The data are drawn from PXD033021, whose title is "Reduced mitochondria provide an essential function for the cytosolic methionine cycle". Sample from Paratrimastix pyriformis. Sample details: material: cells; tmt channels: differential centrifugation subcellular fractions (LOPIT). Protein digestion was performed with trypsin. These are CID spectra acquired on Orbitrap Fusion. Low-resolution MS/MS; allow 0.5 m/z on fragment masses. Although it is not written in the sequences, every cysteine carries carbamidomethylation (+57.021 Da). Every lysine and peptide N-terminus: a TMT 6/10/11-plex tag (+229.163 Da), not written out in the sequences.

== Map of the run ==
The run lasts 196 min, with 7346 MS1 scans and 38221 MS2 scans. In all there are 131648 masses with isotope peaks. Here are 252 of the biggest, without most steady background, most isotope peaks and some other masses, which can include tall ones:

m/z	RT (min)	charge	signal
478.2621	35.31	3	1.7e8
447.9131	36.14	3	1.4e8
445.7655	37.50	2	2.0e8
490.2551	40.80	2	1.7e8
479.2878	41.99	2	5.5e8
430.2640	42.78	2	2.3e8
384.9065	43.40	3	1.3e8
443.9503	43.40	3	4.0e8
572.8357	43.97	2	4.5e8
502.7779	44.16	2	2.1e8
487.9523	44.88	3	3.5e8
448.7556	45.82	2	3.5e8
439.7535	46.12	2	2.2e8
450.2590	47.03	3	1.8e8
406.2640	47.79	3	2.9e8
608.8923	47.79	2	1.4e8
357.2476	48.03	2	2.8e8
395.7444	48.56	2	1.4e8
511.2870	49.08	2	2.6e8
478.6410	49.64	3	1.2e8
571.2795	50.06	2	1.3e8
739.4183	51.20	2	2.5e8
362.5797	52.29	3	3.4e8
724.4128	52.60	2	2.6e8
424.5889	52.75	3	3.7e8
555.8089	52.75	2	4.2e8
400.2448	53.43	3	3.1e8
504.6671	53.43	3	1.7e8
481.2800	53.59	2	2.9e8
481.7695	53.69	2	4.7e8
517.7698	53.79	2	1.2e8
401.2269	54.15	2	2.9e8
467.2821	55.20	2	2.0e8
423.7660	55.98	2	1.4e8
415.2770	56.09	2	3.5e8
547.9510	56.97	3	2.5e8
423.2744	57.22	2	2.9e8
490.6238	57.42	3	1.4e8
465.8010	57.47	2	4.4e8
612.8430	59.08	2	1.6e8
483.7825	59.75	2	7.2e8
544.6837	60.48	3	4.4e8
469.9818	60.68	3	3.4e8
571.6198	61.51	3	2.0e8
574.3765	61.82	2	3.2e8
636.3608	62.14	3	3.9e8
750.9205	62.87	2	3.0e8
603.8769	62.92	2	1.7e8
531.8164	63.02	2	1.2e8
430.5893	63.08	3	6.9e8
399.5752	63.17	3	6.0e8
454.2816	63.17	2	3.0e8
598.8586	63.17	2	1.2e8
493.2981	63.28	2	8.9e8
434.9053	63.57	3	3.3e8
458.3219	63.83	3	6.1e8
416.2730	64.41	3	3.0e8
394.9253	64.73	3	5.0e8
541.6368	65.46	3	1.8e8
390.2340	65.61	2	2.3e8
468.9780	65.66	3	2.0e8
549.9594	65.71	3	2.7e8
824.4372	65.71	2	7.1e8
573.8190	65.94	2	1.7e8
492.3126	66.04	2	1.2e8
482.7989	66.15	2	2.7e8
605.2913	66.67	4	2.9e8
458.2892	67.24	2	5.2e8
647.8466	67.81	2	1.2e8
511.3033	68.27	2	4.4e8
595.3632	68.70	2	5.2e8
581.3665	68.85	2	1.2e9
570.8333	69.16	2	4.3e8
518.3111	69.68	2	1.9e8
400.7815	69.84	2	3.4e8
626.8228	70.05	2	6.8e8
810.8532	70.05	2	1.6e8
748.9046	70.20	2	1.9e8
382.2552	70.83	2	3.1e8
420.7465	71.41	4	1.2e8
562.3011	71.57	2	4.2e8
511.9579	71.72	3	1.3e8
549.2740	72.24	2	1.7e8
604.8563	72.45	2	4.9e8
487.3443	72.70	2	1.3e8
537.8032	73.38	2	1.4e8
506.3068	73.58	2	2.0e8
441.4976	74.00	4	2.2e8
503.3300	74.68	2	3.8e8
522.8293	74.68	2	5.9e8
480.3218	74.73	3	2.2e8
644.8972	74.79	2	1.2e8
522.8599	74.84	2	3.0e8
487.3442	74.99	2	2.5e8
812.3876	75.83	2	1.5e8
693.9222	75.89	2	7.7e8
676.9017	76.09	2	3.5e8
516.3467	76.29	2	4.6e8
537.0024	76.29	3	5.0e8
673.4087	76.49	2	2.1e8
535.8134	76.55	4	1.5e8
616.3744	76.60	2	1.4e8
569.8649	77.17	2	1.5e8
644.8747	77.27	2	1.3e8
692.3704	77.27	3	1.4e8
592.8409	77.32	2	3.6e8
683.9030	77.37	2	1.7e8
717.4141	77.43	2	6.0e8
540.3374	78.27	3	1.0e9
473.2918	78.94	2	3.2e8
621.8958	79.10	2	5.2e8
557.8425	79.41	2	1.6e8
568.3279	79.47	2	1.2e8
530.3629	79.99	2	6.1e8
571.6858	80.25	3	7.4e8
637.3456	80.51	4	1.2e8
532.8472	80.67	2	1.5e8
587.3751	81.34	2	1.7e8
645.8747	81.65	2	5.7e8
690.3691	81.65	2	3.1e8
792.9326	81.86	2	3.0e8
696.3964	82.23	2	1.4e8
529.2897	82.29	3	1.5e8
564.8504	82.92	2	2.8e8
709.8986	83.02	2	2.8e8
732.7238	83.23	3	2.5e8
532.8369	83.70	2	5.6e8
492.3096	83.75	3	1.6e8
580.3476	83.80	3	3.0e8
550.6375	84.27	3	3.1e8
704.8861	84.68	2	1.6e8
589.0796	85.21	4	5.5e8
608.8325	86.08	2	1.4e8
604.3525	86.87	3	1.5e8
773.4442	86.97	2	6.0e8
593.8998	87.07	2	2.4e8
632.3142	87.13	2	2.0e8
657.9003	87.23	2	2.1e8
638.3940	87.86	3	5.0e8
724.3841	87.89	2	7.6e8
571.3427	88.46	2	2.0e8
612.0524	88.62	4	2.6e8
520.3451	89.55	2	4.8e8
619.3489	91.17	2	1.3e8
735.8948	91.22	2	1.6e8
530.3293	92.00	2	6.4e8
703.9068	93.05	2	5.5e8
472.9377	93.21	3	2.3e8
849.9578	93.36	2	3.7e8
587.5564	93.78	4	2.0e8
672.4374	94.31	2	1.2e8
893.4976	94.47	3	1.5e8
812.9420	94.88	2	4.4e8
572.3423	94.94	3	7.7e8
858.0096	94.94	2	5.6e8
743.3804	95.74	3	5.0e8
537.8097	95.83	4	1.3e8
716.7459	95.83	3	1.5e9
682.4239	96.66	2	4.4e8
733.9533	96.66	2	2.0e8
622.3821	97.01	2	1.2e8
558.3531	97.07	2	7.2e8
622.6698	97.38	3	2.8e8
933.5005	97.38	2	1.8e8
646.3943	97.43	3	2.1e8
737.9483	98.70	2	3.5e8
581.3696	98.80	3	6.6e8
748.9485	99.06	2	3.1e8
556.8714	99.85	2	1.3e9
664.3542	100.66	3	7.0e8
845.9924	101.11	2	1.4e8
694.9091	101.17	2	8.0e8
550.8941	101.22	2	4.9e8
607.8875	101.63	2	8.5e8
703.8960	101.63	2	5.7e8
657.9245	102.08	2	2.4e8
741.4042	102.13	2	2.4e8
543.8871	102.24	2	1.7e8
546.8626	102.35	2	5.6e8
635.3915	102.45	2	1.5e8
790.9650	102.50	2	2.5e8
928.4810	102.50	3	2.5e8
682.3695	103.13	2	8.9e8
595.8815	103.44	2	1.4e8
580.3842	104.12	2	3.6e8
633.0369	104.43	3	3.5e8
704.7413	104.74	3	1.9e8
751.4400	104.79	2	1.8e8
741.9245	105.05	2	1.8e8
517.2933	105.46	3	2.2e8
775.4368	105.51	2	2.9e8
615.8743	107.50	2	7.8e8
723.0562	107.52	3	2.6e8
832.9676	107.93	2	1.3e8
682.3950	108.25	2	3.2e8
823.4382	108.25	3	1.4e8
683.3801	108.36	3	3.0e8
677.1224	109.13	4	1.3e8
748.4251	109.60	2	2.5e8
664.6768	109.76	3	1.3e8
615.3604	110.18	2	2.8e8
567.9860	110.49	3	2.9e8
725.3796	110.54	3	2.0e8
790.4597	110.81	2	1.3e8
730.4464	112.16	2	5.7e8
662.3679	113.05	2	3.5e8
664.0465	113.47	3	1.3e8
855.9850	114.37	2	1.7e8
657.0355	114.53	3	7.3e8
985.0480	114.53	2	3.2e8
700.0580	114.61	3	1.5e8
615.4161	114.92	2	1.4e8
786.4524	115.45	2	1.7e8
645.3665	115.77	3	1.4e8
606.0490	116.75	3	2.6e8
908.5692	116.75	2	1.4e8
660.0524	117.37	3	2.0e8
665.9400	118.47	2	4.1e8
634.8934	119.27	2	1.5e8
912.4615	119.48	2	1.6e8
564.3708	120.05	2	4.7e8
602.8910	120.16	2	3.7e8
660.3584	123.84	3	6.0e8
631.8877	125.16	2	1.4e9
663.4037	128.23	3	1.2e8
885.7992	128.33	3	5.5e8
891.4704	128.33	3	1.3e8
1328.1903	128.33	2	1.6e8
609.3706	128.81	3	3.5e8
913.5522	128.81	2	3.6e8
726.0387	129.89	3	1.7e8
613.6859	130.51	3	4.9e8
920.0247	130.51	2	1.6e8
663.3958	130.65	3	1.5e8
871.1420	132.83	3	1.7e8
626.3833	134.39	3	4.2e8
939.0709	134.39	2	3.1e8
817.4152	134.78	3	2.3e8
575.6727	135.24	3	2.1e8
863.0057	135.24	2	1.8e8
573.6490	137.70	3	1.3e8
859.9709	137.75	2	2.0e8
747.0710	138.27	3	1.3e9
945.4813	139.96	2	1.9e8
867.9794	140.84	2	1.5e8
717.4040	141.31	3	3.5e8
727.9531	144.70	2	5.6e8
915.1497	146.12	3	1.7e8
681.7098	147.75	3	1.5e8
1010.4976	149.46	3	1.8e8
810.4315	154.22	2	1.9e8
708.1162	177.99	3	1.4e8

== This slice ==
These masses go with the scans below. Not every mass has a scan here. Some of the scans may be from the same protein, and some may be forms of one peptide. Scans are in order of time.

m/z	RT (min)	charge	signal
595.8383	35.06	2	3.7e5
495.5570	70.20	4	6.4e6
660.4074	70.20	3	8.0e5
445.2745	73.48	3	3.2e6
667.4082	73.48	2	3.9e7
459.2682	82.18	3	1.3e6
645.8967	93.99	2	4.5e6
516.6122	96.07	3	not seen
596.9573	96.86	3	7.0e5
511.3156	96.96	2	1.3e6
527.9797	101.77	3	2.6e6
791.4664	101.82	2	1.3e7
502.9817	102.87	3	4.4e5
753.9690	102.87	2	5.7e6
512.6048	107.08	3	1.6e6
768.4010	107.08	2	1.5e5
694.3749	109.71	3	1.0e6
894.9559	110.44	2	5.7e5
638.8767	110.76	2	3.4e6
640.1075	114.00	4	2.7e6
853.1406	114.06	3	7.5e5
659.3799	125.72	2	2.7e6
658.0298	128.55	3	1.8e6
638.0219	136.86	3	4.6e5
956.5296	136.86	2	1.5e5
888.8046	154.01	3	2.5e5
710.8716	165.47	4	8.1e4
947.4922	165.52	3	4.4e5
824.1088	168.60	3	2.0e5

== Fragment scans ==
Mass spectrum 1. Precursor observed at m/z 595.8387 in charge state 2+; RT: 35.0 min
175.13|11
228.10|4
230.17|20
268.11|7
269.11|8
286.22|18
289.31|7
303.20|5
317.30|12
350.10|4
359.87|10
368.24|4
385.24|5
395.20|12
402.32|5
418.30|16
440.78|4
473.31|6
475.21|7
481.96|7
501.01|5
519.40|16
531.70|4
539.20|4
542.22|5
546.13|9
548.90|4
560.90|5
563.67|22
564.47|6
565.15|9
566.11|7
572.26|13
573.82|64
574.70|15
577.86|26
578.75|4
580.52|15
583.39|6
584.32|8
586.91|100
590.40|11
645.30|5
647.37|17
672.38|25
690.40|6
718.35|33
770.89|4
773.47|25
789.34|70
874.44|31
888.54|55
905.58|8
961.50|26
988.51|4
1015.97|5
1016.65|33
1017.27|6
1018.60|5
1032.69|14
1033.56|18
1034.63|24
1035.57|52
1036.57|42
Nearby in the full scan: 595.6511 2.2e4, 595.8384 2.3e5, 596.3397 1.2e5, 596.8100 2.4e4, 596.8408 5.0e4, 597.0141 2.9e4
Possible peptides: {"STTAGAAVQR": "high"}
Source protein: Ubiquitin-activating enzyme E1 1 (PAPYR_7259, A0ABQ8UDI7)
Interpreted peaks: 175.13 = y(1) | 286.22 = y(2)-17 | 289.31 = a(1) | 303.20 = y(2) | 317.30 = b(1) | 385.24 = y(3)-17 | 402.32 = y(3) | 418.30 = b(2) | 473.31 = y(4) | 519.40 = b(3) | 572.26 = b(4)-18 | 583.39 = y(6)-18 | 584.32 = y(6)-17 | 586.91 = prec-18(2+) | 590.40 = b(4) | 647.37 = b(5) | 672.38 = y(7) | 690.40 = a(6) | 718.35 = b(6) | 773.47 = y(8) | 789.34 = b(7) | 874.44 = y(9) | 888.54 = b(8) | 1016.65 = b(9)

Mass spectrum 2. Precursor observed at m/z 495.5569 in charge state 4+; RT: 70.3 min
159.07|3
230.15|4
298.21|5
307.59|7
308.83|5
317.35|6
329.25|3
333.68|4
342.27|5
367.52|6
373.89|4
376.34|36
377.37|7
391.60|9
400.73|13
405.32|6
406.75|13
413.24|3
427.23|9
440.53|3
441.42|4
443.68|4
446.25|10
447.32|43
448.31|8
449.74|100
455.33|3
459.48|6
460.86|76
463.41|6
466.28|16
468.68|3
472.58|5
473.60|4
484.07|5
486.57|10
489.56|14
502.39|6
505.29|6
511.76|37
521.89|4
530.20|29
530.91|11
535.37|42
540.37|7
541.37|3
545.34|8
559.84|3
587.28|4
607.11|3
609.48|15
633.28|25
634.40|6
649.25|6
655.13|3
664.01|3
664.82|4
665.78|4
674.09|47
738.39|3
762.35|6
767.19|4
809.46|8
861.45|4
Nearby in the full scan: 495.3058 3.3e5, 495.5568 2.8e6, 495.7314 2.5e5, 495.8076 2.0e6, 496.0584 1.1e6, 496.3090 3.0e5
Possible peptides: {"VHPKPTVEWAK": "high"}
Source protein: Dynein heavy chain (PAPYR_11509, A0ABQ8U988)
Interpreted peaks: 159.07 = W immonium | 329.25 = b(1) | 376.34 = y(1) | 377.37 = y(1) M+1 | 406.75 = b(7)(3+) | 447.32 = y(2) | 449.74 = b(8)(3+) | 460.86 = b(4)(2+) | 466.28 = b(2) | 511.76 = b(9)(3+) | 530.20 = y(7)(2+) | 535.37 = a(3) | 545.34 = b(3)-18 or y(10)-18(3+) | 559.84 = b(6)(2+) | 609.48 = b(7)(2+) | 633.28 = y(3) | 634.40 = y(3) M+1 | 674.09 = b(8)(2+) | 762.35 = y(4) | 861.45 = y(5)

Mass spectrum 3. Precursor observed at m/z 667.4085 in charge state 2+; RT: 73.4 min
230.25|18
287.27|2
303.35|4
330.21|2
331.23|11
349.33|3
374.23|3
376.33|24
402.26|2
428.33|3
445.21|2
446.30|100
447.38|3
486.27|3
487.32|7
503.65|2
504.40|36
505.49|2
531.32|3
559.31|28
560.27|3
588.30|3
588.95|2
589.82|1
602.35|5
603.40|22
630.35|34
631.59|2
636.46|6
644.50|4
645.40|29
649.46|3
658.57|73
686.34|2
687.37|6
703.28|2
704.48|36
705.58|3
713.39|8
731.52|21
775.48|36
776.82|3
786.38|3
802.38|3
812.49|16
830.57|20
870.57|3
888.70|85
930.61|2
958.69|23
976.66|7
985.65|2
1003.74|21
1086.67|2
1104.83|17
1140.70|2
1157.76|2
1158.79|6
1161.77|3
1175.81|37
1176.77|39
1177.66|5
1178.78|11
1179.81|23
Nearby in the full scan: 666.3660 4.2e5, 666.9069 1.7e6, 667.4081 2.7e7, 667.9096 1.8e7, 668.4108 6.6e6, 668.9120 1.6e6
Possible peptides: {"TDLATVQK": "high"}
Source protein: Dynein heavy chain (PAPYR_11509, A0ABQ8U988)
Interpreted peaks: 303.35 = a(1) | 331.23 = b(1) | 376.33 = y(1) | 428.33 = b(2)-18 | 446.30 = b(2) | 447.38 = b(2) M+1 | 487.32 = y(2)-17 | 504.40 = y(2) | 505.49 = y(2) M+1 | 531.32 = a(3) | 559.31 = b(3) | 560.27 = b(3) M+1 | 602.35 = a(4) | 603.40 = y(3) | 630.35 = b(4) | 658.57 = prec-18(2+) | 704.48 = y(4) | 705.58 = y(4) M+1 | 713.39 = b(5)-18 | 731.52 = b(5) | 775.48 = y(5) | 812.49 = b(6)-18 | 830.57 = b(6) | 870.57 = y(6)-18 | 888.70 = y(6) | 958.69 = b(7) | 985.65 = y(7)-18 | 1003.74 = y(7)

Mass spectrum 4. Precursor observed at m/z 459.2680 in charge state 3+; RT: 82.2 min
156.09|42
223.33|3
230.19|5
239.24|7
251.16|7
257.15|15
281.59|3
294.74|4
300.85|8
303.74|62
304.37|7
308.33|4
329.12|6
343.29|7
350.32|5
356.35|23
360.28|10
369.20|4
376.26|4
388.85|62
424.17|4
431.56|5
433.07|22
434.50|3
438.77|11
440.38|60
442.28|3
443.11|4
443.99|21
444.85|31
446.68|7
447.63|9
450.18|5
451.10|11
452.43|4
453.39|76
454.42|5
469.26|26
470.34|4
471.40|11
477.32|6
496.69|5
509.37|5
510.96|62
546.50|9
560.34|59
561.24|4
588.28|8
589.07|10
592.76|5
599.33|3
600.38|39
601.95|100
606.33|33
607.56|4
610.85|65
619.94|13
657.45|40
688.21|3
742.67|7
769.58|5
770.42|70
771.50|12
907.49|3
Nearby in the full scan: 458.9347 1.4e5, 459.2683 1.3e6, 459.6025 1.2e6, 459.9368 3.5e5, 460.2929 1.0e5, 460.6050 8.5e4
Possible peptides: {"LQEGLHLVTH": "high"}
Source protein: Ubiquitin-activating enzyme E1 1 (PAPYR_7259, A0ABQ8UDI7)
Interpreted peaks: 156.09 = y(1) | 257.15 = y(2) | 303.74 = y(5)(2+) | 343.29 = b(1) | 356.35 = y(3) | 360.28 = y(6)(2+) | 388.85 = y(7)(2+) | 469.26 = y(4) | 470.34 = y(4) M+1 | 471.40 = b(2) | 510.96 = b(7)(2+) | 560.34 = b(8)(2+) | 600.38 = b(3) | 601.95 = b(9)-18(2+) | 606.33 = y(5) | 610.85 = b(9)(2+) | 657.45 = b(4) | 770.42 = b(5) | 771.50 = b(5) M+1 | 907.49 = b(6)

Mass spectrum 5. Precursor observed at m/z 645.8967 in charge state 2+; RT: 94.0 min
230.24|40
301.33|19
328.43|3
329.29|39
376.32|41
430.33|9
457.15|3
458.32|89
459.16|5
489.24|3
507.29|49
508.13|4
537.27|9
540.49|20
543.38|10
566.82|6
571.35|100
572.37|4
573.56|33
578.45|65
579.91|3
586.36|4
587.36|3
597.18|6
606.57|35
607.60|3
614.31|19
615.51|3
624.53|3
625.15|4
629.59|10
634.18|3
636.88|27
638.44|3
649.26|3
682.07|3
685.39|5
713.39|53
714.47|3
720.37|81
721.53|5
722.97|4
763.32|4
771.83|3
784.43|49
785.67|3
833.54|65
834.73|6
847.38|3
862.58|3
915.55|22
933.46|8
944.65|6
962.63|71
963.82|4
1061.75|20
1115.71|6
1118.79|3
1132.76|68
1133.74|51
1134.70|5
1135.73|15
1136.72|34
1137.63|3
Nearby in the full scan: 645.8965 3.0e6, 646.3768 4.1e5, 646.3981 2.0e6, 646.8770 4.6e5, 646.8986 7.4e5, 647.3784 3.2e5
Possible peptides: {"VELAAAMK": "high"}
Source protein: Dynein heavy chain (PAPYR_11509, A0ABQ8U988)
Interpreted peaks: 301.33 = a(1) | 329.29 = b(1) | 376.32 = y(1) | 430.33 = a(2) | 458.32 = b(2) | 459.16 = b(2) M+1 | 489.24 = y(2)-18 | 507.29 = y(2) | 508.13 = y(2) M+1 | 543.38 = a(3) | 571.35 = b(3) | 572.37 = b(3) M+1 | 578.45 = y(3) | 624.53 = b(4)-18 | 636.88 = prec-18(2+) | 713.39 = b(5) | 714.47 = b(5) M+1 | 720.37 = y(5) | 721.53 = y(5) M+1 | 784.43 = b(6) | 833.54 = y(6) | 834.73 = y(6) M+1 | 915.55 = b(7) | 944.65 = y(7)-18 | 962.63 = y(7) | 963.82 = y(7) M+1

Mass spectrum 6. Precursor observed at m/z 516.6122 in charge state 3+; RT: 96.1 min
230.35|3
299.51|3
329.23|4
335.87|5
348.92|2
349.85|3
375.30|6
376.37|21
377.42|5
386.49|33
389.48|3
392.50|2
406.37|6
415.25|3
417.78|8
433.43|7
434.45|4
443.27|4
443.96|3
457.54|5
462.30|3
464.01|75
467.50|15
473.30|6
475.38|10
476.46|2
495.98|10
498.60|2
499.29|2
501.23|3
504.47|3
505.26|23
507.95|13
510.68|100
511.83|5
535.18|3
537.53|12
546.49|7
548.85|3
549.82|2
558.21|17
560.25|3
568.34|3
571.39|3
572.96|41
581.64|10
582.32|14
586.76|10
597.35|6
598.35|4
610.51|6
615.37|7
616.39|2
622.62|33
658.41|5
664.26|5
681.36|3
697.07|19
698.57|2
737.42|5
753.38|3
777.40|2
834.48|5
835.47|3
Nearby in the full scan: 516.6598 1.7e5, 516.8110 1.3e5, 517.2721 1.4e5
Possible peptides: {"TMAMLGVGTAGPGR": "high"}
Source protein: Ubiquitin-activating enzyme E1 1 (PAPYR_7259, A0ABQ8UDI7)
Interpreted peaks: 329.23 = y(3) | 386.49 = y(9)(2+) or y(4) | 417.78 = b(6)(2+) | 462.30 = b(2) | 467.50 = b(7)(2+) | 495.98 = b(8)(2+) | 505.26 = a(3) | 510.68 = prec-18(3+) | 537.53 = b(9)-18(2+) | 558.21 = y(6) | 572.96 = b(10)-18(2+) | 581.64 = b(10)(2+) | 615.37 = y(7) | 616.39 = y(7) M+1 | 664.26 = b(4) | 777.40 = b(5) | 834.48 = b(6) | 835.47 = b(6) M+1

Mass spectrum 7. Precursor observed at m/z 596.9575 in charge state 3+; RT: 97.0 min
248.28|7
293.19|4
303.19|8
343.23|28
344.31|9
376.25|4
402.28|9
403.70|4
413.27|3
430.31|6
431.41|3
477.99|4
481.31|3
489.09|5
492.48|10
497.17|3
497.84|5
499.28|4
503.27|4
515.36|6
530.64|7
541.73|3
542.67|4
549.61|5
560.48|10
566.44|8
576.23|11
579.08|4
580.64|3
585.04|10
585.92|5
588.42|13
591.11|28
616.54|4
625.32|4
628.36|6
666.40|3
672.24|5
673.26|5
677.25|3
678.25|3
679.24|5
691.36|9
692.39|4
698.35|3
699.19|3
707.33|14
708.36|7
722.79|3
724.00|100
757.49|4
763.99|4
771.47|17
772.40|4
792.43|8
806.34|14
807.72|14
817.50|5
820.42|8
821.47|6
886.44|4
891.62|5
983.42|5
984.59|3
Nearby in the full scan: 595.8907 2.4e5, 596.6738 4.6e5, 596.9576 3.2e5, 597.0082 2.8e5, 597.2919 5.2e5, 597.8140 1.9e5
Possible peptides: {"EAYNVYEMFHTR": "high"}
Source protein: Deoxynucleoside triphosphate triphosphohydrolase SAMHD1 (PAPYR_517, A0ABQ8UY94)
Interpreted peaks: 402.28 = a(2) | 413.27 = y(3) | 430.31 = b(2) | 492.48 = y(7)(2+) | 560.48 = y(4) | 591.11 = prec-18(3+) | 691.36 = y(5) | 692.39 = y(5) M+1 | 757.49 = b(10)(2+) | 806.34 = b(5) | 807.72 = b(11)(2+) | 820.42 = y(6) | 983.42 = y(7) | 984.59 = y(7) M+1

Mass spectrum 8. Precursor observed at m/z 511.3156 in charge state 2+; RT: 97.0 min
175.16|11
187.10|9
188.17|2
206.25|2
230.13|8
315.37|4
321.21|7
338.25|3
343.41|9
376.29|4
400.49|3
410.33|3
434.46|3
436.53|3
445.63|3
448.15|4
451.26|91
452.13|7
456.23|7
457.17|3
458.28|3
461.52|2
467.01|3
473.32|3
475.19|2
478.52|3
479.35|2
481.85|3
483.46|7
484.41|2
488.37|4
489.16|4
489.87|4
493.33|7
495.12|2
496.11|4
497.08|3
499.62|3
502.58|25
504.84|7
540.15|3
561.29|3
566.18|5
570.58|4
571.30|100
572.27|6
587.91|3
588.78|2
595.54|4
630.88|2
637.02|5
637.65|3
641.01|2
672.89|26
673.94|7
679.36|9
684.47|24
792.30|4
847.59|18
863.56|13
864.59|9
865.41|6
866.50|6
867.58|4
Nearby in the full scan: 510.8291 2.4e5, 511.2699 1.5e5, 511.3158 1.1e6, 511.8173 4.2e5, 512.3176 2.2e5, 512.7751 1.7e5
Possible peptides: no reliable match

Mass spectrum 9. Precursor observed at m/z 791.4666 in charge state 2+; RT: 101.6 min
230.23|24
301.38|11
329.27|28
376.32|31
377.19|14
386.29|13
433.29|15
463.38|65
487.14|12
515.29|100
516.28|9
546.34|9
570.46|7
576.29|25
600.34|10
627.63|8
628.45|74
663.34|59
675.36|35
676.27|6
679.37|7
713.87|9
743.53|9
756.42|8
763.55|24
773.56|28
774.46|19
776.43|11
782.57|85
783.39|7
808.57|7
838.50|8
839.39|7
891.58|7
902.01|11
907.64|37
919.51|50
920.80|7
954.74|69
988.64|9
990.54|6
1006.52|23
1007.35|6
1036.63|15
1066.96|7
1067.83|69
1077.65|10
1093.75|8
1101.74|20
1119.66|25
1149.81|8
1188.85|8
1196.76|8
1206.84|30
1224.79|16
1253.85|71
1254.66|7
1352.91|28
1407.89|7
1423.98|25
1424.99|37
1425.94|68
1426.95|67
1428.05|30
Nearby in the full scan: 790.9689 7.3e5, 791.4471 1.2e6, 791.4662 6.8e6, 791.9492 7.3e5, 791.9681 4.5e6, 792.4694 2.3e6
Possible peptides: {"VGELYQSISK": "high"}
Source protein: Ubiquitin-activating enzyme E1 1 (PAPYR_7259, A0ABQ8UDI7)
Interpreted peaks: 301.38 = a(1) | 329.27 = b(1) | 376.32 = y(1) | 386.29 = b(2) | 463.38 = y(2) | 515.29 = b(3) | 516.28 = b(3) M+1 | 576.29 = y(3) | 600.34 = a(4) | 627.63 = y(9)(2+) | 628.45 = b(4) | 663.34 = y(4) | 763.55 = a(5) | 773.56 = b(5)-18 or y(5)-18 | 782.57 = prec-18(2+) | 891.58 = a(6) | 919.51 = b(6) | 954.74 = y(6) | 988.64 = b(7)-18 | 1006.52 = b(7) | 1007.35 = b(7) M+1 | 1067.83 = y(7) | 1101.74 = b(8)-18 | 1119.66 = b(8) | 1188.85 = b(9)-18 | 1196.76 = y(8) | 1206.84 = b(9) | 1253.85 = y(9) | 1254.66 = y(9) M+1

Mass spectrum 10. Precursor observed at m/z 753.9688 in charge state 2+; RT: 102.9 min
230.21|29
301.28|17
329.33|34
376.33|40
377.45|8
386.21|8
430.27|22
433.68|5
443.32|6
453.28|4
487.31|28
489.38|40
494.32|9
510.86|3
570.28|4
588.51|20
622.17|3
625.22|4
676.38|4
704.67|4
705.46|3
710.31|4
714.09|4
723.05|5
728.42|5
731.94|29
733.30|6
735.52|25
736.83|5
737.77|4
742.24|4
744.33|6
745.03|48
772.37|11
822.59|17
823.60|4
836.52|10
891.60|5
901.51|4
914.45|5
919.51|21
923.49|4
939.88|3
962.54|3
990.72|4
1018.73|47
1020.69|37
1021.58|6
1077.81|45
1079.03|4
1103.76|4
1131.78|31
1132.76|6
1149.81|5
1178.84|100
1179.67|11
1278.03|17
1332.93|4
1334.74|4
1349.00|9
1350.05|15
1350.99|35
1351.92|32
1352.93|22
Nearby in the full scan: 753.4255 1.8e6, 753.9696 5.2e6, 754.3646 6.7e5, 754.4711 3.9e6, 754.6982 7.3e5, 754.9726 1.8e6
Possible peptides: {"VTGPSTFVIK": "high"}
Source protein: Ubiquitin-activating enzyme E1 1 (PAPYR_7259, A0ABQ8UDI7)
Interpreted peaks: 301.28 = a(1) | 329.33 = b(1) | 376.33 = y(1) | 377.45 = y(1) M+1 | 430.27 = b(2) | 487.31 = b(3) | 489.38 = y(2) | 510.86 = y(7)(2+) | 588.51 = y(3) | 735.52 = y(4) | 745.03 = prec-18(2+) | 772.37 = b(6) | 836.52 = y(5) | 891.60 = a(7) | 901.51 = b(7)-18 | 919.51 = b(7) | 923.49 = y(6) | 990.72 = a(8) | 1018.73 = b(8) | 1020.69 = y(7) | 1021.58 = y(7) M+1 | 1077.81 = y(8) | 1103.76 = a(9) | 1131.78 = b(9) | 1132.76 = b(9) M+1 | 1178.84 = y(9) | 1179.67 = y(9) M+1

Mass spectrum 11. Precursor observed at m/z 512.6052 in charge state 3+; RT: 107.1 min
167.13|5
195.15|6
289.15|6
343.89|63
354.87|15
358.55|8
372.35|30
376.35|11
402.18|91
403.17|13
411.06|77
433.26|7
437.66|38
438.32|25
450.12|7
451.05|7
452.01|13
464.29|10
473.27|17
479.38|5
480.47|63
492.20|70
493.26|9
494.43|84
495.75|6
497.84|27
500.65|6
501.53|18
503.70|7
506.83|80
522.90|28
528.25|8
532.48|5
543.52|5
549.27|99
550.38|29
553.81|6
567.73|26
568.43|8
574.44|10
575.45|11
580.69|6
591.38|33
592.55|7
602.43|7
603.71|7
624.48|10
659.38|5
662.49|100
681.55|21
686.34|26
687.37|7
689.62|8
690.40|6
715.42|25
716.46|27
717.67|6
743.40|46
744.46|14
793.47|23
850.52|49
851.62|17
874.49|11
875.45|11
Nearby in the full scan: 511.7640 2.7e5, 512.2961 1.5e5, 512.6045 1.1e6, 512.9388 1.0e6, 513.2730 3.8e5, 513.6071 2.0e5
Possible peptides: {"FDVAMGHFLNR": "high"}
Source protein: Cell division cycle protein 27 (PAPYR_3745, A0ABQ8ULF0)
Interpreted peaks: 289.15 = y(2) | 343.89 = y(5)(2+) | 372.35 = y(6)(2+) | 402.18 = y(3) | 403.17 = y(3) M+1 | 437.66 = y(7)(2+) | 464.29 = a(2) | 473.27 = y(8)(2+) | 492.20 = b(2) | 493.26 = b(2) M+1 | 494.43 = b(7)(2+) | 506.83 = prec-18(3+) | 522.90 = y(9)(2+) | 549.27 = y(4) | 550.38 = y(4) M+1 | 567.73 = b(8)(2+) | 591.38 = b(3) | 592.55 = b(3) M+1 | 624.48 = b(9)(2+) | 662.49 = b(4) | 681.55 = b(10)(2+) | 686.34 = y(5) | 687.37 = y(5) M+1 | 743.40 = y(6) | 744.46 = y(6) M+1 | 793.47 = b(5) | 850.52 = b(6) | 851.62 = b(6) M+1 | 874.49 = y(7)

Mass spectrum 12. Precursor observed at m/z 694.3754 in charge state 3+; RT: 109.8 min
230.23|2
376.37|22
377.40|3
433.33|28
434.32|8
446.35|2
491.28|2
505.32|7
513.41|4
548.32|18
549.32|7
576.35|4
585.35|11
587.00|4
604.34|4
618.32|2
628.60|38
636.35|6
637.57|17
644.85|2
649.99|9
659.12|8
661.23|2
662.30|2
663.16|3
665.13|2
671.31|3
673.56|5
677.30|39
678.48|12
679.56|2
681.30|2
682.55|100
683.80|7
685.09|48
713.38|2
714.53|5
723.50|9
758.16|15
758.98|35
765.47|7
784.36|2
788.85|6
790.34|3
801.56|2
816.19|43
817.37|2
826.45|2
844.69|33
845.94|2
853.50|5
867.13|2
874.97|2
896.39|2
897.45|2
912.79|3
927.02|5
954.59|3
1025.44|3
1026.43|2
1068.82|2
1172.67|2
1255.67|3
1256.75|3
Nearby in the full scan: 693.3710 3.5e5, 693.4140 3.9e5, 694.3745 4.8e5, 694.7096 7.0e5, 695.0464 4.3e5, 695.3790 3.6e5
Possible peptides: {"QLNQLQNTFEMEK": "high"}
Source protein: Ubiquitin-activating enzyme E1 1 (PAPYR_7259, A0ABQ8UDI7)
Interpreted peaks: 376.37 = y(1) | 377.40 = y(1) M+1 | 505.32 = y(2) | 576.35 = b(8)-18(2+) | 585.35 = b(3) or b(8)(2+) | 628.60 = y(8)(2+) | 636.35 = y(3) | 649.99 = b(9)-18(2+) | 659.12 = b(9)(2+) | 685.09 = y(9)(2+) | 713.38 = b(4) | 714.53 = b(10)-18(2+) | 723.50 = b(10)(2+) | 765.47 = y(4) | 788.85 = b(11)(2+) | 826.45 = b(5) | 844.69 = b(12)-18(2+) | 954.59 = b(6) | 1255.67 = y(8)

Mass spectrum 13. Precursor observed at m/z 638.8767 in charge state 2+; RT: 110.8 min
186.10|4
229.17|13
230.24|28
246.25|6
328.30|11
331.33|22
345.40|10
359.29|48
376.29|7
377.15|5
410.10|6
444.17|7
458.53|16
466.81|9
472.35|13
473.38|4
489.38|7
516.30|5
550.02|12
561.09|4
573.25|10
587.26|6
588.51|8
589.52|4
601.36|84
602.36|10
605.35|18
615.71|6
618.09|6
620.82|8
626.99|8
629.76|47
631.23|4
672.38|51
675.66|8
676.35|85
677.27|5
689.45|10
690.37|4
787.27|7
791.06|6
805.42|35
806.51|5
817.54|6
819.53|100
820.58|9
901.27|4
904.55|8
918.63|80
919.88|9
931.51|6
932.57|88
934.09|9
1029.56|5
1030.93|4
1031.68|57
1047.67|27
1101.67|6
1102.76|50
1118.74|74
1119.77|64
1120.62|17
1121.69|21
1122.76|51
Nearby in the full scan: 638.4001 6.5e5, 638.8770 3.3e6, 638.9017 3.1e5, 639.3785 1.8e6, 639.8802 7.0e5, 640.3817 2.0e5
Possible peptides: {"ELEAFIVAR": "high"}
Source protein: Dynein heavy chain (PAPYR_11509, A0ABQ8U988)
Interpreted peaks: 229.17 = y(2)-17 | 246.25 = y(2) | 328.30 = y(3)-17 | 331.33 = a(1) | 345.40 = y(3) | 359.29 = b(1) | 458.53 = y(4) | 472.35 = b(2) | 473.38 = b(2) M+1 | 573.25 = a(3) | 601.36 = b(3) | 602.36 = b(3) M+1 | 605.35 = y(5) | 629.76 = prec-18(2+) | 672.38 = b(4) | 676.35 = y(6) | 677.27 = y(6) M+1 | 805.42 = y(7) | 806.51 = y(7) M+1 | 819.53 = b(5) | 820.58 = b(5) M+1 | 904.55 = a(6) | 918.63 = y(8) | 932.57 = b(6) | 1031.68 = b(7) | 1102.76 = b(8)

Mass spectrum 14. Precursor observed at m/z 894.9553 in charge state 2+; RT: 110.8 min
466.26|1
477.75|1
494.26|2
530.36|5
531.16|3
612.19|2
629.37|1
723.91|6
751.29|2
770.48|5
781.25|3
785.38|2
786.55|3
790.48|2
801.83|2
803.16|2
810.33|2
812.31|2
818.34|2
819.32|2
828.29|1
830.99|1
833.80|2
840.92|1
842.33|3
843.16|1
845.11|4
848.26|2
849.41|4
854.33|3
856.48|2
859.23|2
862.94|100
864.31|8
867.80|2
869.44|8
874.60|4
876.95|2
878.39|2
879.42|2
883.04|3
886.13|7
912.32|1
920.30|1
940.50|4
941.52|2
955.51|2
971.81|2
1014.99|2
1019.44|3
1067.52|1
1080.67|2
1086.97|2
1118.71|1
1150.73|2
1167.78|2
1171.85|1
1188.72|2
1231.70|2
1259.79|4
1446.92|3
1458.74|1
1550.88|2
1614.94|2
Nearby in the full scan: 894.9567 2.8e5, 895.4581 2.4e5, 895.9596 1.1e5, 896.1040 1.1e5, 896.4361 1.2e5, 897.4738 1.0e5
Possible peptides: {"TYFEVAPLTM[+15.9949]TDR": "fairly high"}
Source protein: Ammonium transporter Rh type B (PAPYR_2031, A0ABQ8UXI0)
Interpreted peaks: 770.48 = b(4) | 849.41 = y(7) | 869.44 = b(5) | 886.13 = prec-18(2+) | 940.50 = b(6) | 941.52 = b(6) M+1

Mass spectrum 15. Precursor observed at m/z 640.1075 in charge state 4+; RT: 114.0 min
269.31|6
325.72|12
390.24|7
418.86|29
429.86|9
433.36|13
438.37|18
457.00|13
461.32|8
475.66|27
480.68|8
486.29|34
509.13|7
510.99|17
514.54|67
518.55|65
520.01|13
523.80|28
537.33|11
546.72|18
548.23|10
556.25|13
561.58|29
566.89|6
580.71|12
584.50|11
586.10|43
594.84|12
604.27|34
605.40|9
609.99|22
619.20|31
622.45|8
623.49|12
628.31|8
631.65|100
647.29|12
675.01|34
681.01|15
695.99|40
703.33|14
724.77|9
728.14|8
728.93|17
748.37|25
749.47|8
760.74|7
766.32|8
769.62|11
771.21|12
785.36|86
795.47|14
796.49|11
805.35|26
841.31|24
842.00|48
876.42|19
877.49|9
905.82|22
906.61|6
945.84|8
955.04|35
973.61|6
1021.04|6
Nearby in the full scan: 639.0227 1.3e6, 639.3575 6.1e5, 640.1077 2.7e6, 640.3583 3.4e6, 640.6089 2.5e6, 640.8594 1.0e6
Possible peptides: {"AHVLGEIAALHNILQTEQQSR": "high"}
Source protein: Ubiquitin-activating enzyme E1 1 (PAPYR_7259, A0ABQ8UDI7)
Interpreted peaks: 269.31 = b(3)(2+) | 325.72 = b(4)(2+) | 390.24 = y(3) | 418.86 = b(6)(2+) | 438.37 = b(2) | 475.66 = b(7)(2+) | 486.29 = b(12)(3+) | 510.99 = b(8)(2+) | 518.55 = y(4) | 537.33 = b(3) | 561.58 = b(14)(3+) | 604.27 = b(15)(3+) | 622.45 = a(4) | 647.29 = y(5) | 681.01 = b(17)(3+) | 748.37 = y(6) | 749.47 = y(6) M+1 | 766.32 = b(19)(3+) | 769.62 = y(13)(2+) | 785.36 = b(13)(2+) | 805.35 = y(14)(2+) | 876.42 = y(7) | 877.49 = y(7) M+1 | 905.82 = b(15)(2+)

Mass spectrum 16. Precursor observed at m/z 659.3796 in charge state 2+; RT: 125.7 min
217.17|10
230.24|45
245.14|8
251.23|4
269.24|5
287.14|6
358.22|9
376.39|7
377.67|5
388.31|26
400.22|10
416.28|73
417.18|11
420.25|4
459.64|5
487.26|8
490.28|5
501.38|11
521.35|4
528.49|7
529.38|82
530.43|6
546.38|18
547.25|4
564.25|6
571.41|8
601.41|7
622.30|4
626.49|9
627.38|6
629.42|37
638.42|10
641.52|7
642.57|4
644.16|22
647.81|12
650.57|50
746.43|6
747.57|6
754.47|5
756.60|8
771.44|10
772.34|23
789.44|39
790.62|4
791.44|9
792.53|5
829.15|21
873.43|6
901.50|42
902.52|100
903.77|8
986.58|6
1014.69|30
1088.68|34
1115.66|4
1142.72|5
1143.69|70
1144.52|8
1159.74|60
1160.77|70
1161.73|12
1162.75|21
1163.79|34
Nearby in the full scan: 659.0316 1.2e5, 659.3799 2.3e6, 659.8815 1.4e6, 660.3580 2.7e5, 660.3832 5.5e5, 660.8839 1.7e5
Possible peptides: {"WLQPFLER": "high"}
Source protein: Ammonium transporter Rh type B (PAPYR_2031, A0ABQ8UXI0)
Interpreted peaks: 287.14 = y(2)-17 | 388.31 = a(1) | 400.22 = y(3)-17 | 416.28 = b(1) | 501.38 = a(2) | 529.38 = b(2) | 530.43 = b(2) M+1 | 546.38 = y(4)-18 | 564.25 = y(4) | 629.42 = a(3) | 650.57 = prec-18(2+) | 754.47 = b(4) | 771.44 = y(6)-18 | 772.34 = y(6)-17 | 789.44 = y(6) | 790.62 = y(6) M+1 | 901.50 = b(5) | 902.52 = y(7) | 986.58 = a(6) | 1014.69 = b(6) | 1115.66 = a(7) | 1143.69 = b(7) | 1144.52 = b(7) M+1

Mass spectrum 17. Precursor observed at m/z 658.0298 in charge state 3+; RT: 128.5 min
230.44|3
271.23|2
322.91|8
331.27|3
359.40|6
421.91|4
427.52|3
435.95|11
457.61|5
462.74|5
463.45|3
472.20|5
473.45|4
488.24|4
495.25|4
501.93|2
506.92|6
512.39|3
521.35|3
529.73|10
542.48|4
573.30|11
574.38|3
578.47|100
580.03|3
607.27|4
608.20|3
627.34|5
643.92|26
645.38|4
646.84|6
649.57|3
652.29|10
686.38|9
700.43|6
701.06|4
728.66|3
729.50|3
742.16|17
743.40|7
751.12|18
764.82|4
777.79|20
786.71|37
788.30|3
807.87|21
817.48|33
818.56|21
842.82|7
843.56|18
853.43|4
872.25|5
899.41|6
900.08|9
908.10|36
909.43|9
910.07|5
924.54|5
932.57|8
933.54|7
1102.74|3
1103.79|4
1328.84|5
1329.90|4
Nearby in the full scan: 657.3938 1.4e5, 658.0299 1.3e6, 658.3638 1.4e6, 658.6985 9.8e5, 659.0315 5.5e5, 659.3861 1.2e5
Possible peptides: {"EERPEAVDMLTAILR": "high"}
Source protein: Cell division cycle protein 27 (PAPYR_3745, A0ABQ8ULF0)
Interpreted peaks: 435.95 = b(5)(2+) | 472.20 = y(4) | 488.24 = b(2) | 573.30 = y(5) | 574.38 = y(5) M+1 | 578.47 = b(8)(2+) | 627.34 = b(3)-17 | 643.92 = b(9)(2+) | 652.29 = prec-18(3+) | 686.38 = y(6) | 700.43 = b(10)(2+) | 751.12 = b(11)(2+) | 777.79 = b(12)-17(2+) or b(12)-18(2+) | 786.71 = b(12)(2+) | 807.87 = y(14)(2+) | 817.48 = y(7) | 818.56 = y(7) M+1 | 842.82 = b(13)(2+) | 853.43 = b(5)-17 | 899.41 = b(14)(2+) | 932.57 = y(8)

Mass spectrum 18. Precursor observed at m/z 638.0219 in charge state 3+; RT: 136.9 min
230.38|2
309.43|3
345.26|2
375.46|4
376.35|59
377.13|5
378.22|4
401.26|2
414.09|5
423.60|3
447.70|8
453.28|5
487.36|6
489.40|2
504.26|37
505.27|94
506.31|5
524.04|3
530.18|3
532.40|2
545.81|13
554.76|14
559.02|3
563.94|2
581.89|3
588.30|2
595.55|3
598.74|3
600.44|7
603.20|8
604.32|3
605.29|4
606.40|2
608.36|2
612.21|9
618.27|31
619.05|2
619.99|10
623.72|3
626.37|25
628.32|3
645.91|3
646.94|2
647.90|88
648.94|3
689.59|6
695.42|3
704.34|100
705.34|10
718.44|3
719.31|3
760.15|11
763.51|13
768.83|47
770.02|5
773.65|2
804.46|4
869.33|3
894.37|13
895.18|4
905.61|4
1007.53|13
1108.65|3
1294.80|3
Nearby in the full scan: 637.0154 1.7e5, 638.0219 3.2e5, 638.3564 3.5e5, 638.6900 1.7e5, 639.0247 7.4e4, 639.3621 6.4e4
Possible peptides: {"QIEYMITDALEK": "high"}
Source protein: Deoxynucleoside triphosphate triphosphohydrolase SAMHD1 (PAPYR_517, A0ABQ8UY94)
Interpreted peaks: 345.26 = y(4)(2+) | 376.35 = y(1) | 487.36 = y(2)-18 | 504.26 = b(6)(2+) | 505.27 = y(2) | 506.31 = y(2) M+1 | 545.81 = b(7)-18(2+) | 554.76 = b(7)(2+) | 603.20 = b(8)-18(2+) | 612.21 = b(8)(2+) | 618.27 = y(3) | 647.90 = b(9)(2+) | 689.59 = y(4) | 704.34 = b(10)(2+) | 760.15 = b(11)-18(2+) | 763.51 = b(4) | 768.83 = b(11)(2+) | 804.46 = y(5) | 894.37 = b(5) | 895.18 = b(5) M+1 | 905.61 = y(6) | 1007.53 = b(6) | 1108.65 = b(7)

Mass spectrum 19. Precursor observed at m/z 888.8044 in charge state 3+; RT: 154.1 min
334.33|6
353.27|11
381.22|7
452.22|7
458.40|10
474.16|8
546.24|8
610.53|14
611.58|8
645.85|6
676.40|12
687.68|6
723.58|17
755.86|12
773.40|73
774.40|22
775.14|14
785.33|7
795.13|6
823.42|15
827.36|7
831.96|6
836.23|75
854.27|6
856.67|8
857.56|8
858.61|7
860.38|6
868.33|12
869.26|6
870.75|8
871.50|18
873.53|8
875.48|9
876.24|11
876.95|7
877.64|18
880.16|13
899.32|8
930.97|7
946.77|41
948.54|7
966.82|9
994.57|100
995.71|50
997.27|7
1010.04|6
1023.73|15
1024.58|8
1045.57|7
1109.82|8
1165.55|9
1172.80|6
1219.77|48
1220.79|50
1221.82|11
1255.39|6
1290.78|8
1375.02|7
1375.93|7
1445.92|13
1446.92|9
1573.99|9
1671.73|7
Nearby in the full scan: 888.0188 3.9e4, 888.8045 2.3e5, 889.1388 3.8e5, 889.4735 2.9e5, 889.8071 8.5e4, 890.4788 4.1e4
Possible peptides: {"LDFAFGNPPWAPVHIPVECLR": "high"}
Source protein: Site-specific DNA-methyltransferase (adenine-specific) (PAPYR_9026, A0ABQ8UGK0)
Interpreted peaks: 458.40 = b(2) | 610.53 = y(10)(2+) | 645.85 = y(11)(2+) | 676.40 = y(5) or b(4) | 723.58 = b(11)(2+) | 773.40 = y(6) | 774.40 = y(6) M+1 | 775.14 = y(20)(3+) | 823.42 = b(5) | 836.23 = y(14)(2+) | 946.77 = b(15)(2+) | 994.57 = b(7) | 995.71 = b(7) M+1 | 1023.73 = y(8) | 1024.58 = y(8) M+1 | 1219.77 = y(10) | 1290.78 = y(11) | 1445.92 = b(11) | 1446.92 = b(11) M+1 | 1573.99 = y(13)

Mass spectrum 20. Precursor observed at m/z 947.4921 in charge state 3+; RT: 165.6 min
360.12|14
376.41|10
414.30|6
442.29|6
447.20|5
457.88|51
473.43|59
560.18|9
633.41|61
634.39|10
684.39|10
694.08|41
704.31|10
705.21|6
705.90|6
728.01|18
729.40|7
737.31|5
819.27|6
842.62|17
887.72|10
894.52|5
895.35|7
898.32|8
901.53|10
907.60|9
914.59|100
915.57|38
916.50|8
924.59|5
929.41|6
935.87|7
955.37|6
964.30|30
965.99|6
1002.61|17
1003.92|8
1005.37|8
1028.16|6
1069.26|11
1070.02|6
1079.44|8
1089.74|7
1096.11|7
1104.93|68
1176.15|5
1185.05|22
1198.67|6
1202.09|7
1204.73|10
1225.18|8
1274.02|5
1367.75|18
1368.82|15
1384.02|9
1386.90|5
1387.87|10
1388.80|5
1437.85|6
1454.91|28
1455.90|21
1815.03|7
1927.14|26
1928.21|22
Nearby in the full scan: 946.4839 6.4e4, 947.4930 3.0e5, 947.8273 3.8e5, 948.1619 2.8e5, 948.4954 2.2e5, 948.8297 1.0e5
Possible peptides: {"LASLDLCSDYSPFDLPLACPK": "high"}
Source protein: Deoxynucleoside triphosphate triphosphohydrolase SAMHD1 (PAPYR_517, A0ABQ8UY94)
Interpreted peaks: 376.41 = y(1) | 414.30 = b(2) | 457.88 = y(6)(2+) | 473.43 = y(2) | 633.41 = y(3) | 634.39 = y(3) M+1 | 684.39 = b(10)(2+) | 694.08 = y(10)(2+) | 704.31 = y(4) | 728.01 = b(11)(2+) | 729.40 = b(5) | 819.27 = y(12)(2+) | 842.62 = b(6) | 907.60 = b(14)(2+) | 914.59 = y(6) | 915.57 = y(6) M+1 | 964.30 = b(15)(2+) | 1002.61 = b(7) | 1069.26 = b(17)(2+) | 1089.74 = b(8) | 1104.93 = b(18)(2+) | 1185.05 = b(19)(2+) | 1204.73 = b(9) | 1367.75 = b(10) | 1368.82 = b(10) M+1 | 1386.90 = y(10) | 1454.91 = b(11) | 1455.90 = b(11) M+1 | 1927.14 = b(15) | 1928.21 = b(15) M+1

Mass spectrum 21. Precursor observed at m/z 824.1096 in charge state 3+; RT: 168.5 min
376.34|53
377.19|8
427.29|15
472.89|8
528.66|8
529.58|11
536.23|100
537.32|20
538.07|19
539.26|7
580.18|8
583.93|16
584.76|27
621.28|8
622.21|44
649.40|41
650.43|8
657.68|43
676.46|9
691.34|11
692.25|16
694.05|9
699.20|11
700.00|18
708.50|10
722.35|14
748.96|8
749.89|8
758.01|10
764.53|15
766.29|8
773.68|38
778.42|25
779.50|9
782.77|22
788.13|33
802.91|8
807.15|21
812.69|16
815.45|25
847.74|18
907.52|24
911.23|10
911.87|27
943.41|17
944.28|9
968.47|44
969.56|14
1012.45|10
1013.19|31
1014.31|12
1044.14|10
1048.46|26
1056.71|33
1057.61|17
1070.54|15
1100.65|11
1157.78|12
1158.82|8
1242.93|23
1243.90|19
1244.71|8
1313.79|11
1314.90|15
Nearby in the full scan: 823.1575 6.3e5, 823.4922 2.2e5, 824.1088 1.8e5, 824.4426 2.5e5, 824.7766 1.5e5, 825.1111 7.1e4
Possible peptides: {"AVALDPFLWASYEELCK": "high"}
Source protein: Cell division cycle protein 27 (PAPYR_3745, A0ABQ8ULF0)
Interpreted peaks: 376.34 = y(1) | 377.19 = y(1) M+1 | 536.23 = y(2) | 537.32 = y(2) M+1 | 622.21 = b(9)(2+) | 649.40 = y(3) | 650.43 = y(3) M+1 | 657.68 = b(10)(2+) | 764.53 = y(10)(2+) | 773.68 = b(12)-18(2+) | 778.42 = y(4) | 779.50 = y(4) M+1 | 782.77 = b(12)(2+) | 907.52 = y(5) | 968.47 = b(15)(2+) | 1056.71 = b(8) | 1057.61 = b(8) M+1 | 1070.54 = y(6) | 1313.79 = b(10)

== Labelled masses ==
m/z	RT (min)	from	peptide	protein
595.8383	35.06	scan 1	STTAGAAVQR	Ubiquitin-activating enzyme E1 1 (A0ABQ8UDI7)
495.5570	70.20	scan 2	VHPKPTVEWAK	Dynein heavy chain (A0ABQ8U988)
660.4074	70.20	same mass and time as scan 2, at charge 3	VHPKPTVEWAK	Dynein heavy chain (A0ABQ8U988)
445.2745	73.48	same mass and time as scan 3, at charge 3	TDLATVQK	Dynein heavy chain (A0ABQ8U988)
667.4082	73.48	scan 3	TDLATVQK	Dynein heavy chain (A0ABQ8U988)
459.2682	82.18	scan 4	LQEGLHLVTH	Ubiquitin-activating enzyme E1 1 (A0ABQ8UDI7)
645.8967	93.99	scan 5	VELAAAMK	Dynein heavy chain (A0ABQ8U988)
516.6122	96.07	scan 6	TMAMLGVGTAGPGR	Ubiquitin-activating enzyme E1 1 (A0ABQ8UDI7)
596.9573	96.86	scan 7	EAYNVYEMFHTR	Deoxynucleoside triphosphate triphosphohydrolase SAMHD1 (A0ABQ8UY94)
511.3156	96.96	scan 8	unknown	-
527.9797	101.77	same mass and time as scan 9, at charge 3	VGELYQSISK	Ubiquitin-activating enzyme E1 1 (A0ABQ8UDI7)
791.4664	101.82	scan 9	VGELYQSISK	Ubiquitin-activating enzyme E1 1 (A0ABQ8UDI7)
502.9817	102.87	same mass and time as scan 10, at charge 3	VTGPSTFVIK	Ubiquitin-activating enzyme E1 1 (A0ABQ8UDI7)
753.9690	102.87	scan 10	VTGPSTFVIK	Ubiquitin-activating enzyme E1 1 (A0ABQ8UDI7)
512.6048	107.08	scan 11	FDVAMGHFLNR	Cell division cycle protein 27 (A0ABQ8ULF0)
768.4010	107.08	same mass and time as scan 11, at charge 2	FDVAMGHFLNR	Cell division cycle protein 27 (A0ABQ8ULF0)
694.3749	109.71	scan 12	QLNQLQNTFEMEK	Ubiquitin-activating enzyme E1 1 (A0ABQ8UDI7)
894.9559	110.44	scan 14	TYFEVAPLTM[+15.9949]TDR	Ammonium transporter Rh type B (A0ABQ8UXI0)
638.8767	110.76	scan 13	ELEAFIVAR	Dynein heavy chain (A0ABQ8U988)
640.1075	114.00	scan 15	AHVLGEIAALHNILQTEQQSR	Ubiquitin-activating enzyme E1 1 (A0ABQ8UDI7)
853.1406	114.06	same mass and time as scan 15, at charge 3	AHVLGEIAALHNILQTEQQSR	Ubiquitin-activating enzyme E1 1 (A0ABQ8UDI7)
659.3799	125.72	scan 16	WLQPFLER	Ammonium transporter Rh type B (A0ABQ8UXI0)
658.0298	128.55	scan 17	EERPEAVDMLTAILR	Cell division cycle protein 27 (A0ABQ8ULF0)
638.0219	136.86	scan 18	QIEYMITDALEK	Deoxynucleoside triphosphate triphosphohydrolase SAMHD1 (A0ABQ8UY94)
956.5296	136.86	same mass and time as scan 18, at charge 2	QIEYMITDALEK	Deoxynucleoside triphosphate triphosphohydrolase SAMHD1 (A0ABQ8UY94)
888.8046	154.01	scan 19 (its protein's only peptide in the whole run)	LDFAFGNPPWAPVHIPVECLR	Site-specific DNA-methyltransferase (adenine-specific) (A0ABQ8UGK0) (rests on one peptide)
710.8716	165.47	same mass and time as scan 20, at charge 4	LASLDLCSDYSPFDLPLACPK	Deoxynucleoside triphosphate triphosphohydrolase SAMHD1 (A0ABQ8UY94)
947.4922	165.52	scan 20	LASLDLCSDYSPFDLPLACPK	Deoxynucleoside triphosphate triphosphohydrolase SAMHD1 (A0ABQ8UY94)
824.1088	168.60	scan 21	AVALDPFLWASYEELCK	Cell division cycle protein 27 (A0ABQ8ULF0)

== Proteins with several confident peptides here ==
- Scans 1, 4, 6, 9, 10, 12 and 15: 7 peptides of Ubiquitin-activating enzyme E1 1 (PAPYR_7259, A0ABQ8UDI7). These scans cover residues 237-246, 541-554, 584-593, 1099-1108, 1272-1284, 1343-1363 and 1381-1390 of its 1390 residues.
- Scans 2, 3, 5 and 13: 4 peptides of Dynein heavy chain (PAPYR_11509, A0ABQ8U988). These scans cover residues 249-257, 505-512, 719-726 and 1188-1198 of its 1203 residues.
- Scans 7, 18 and 20: 3 peptides of Deoxynucleoside triphosphate triphosphohydrolase SAMHD1 (PAPYR_517, A0ABQ8UY94). These scans cover residues 287-298, 313-324 and 1318-1338 of its 1389 residues.
- Scans 11, 17 and 21: 3 peptides of Cell division cycle protein 27 (PAPYR_3745, A0ABQ8ULF0). These scans cover residues 1740-1754, 1765-1775 and 2723-2739 of its 4010 residues.
- Scans 14 and 16: 2 peptides of Ammonium transporter Rh type B (PAPYR_2031, A0ABQ8UXI0). These scans cover residues 45-52 and 160-172 of its 208 residues.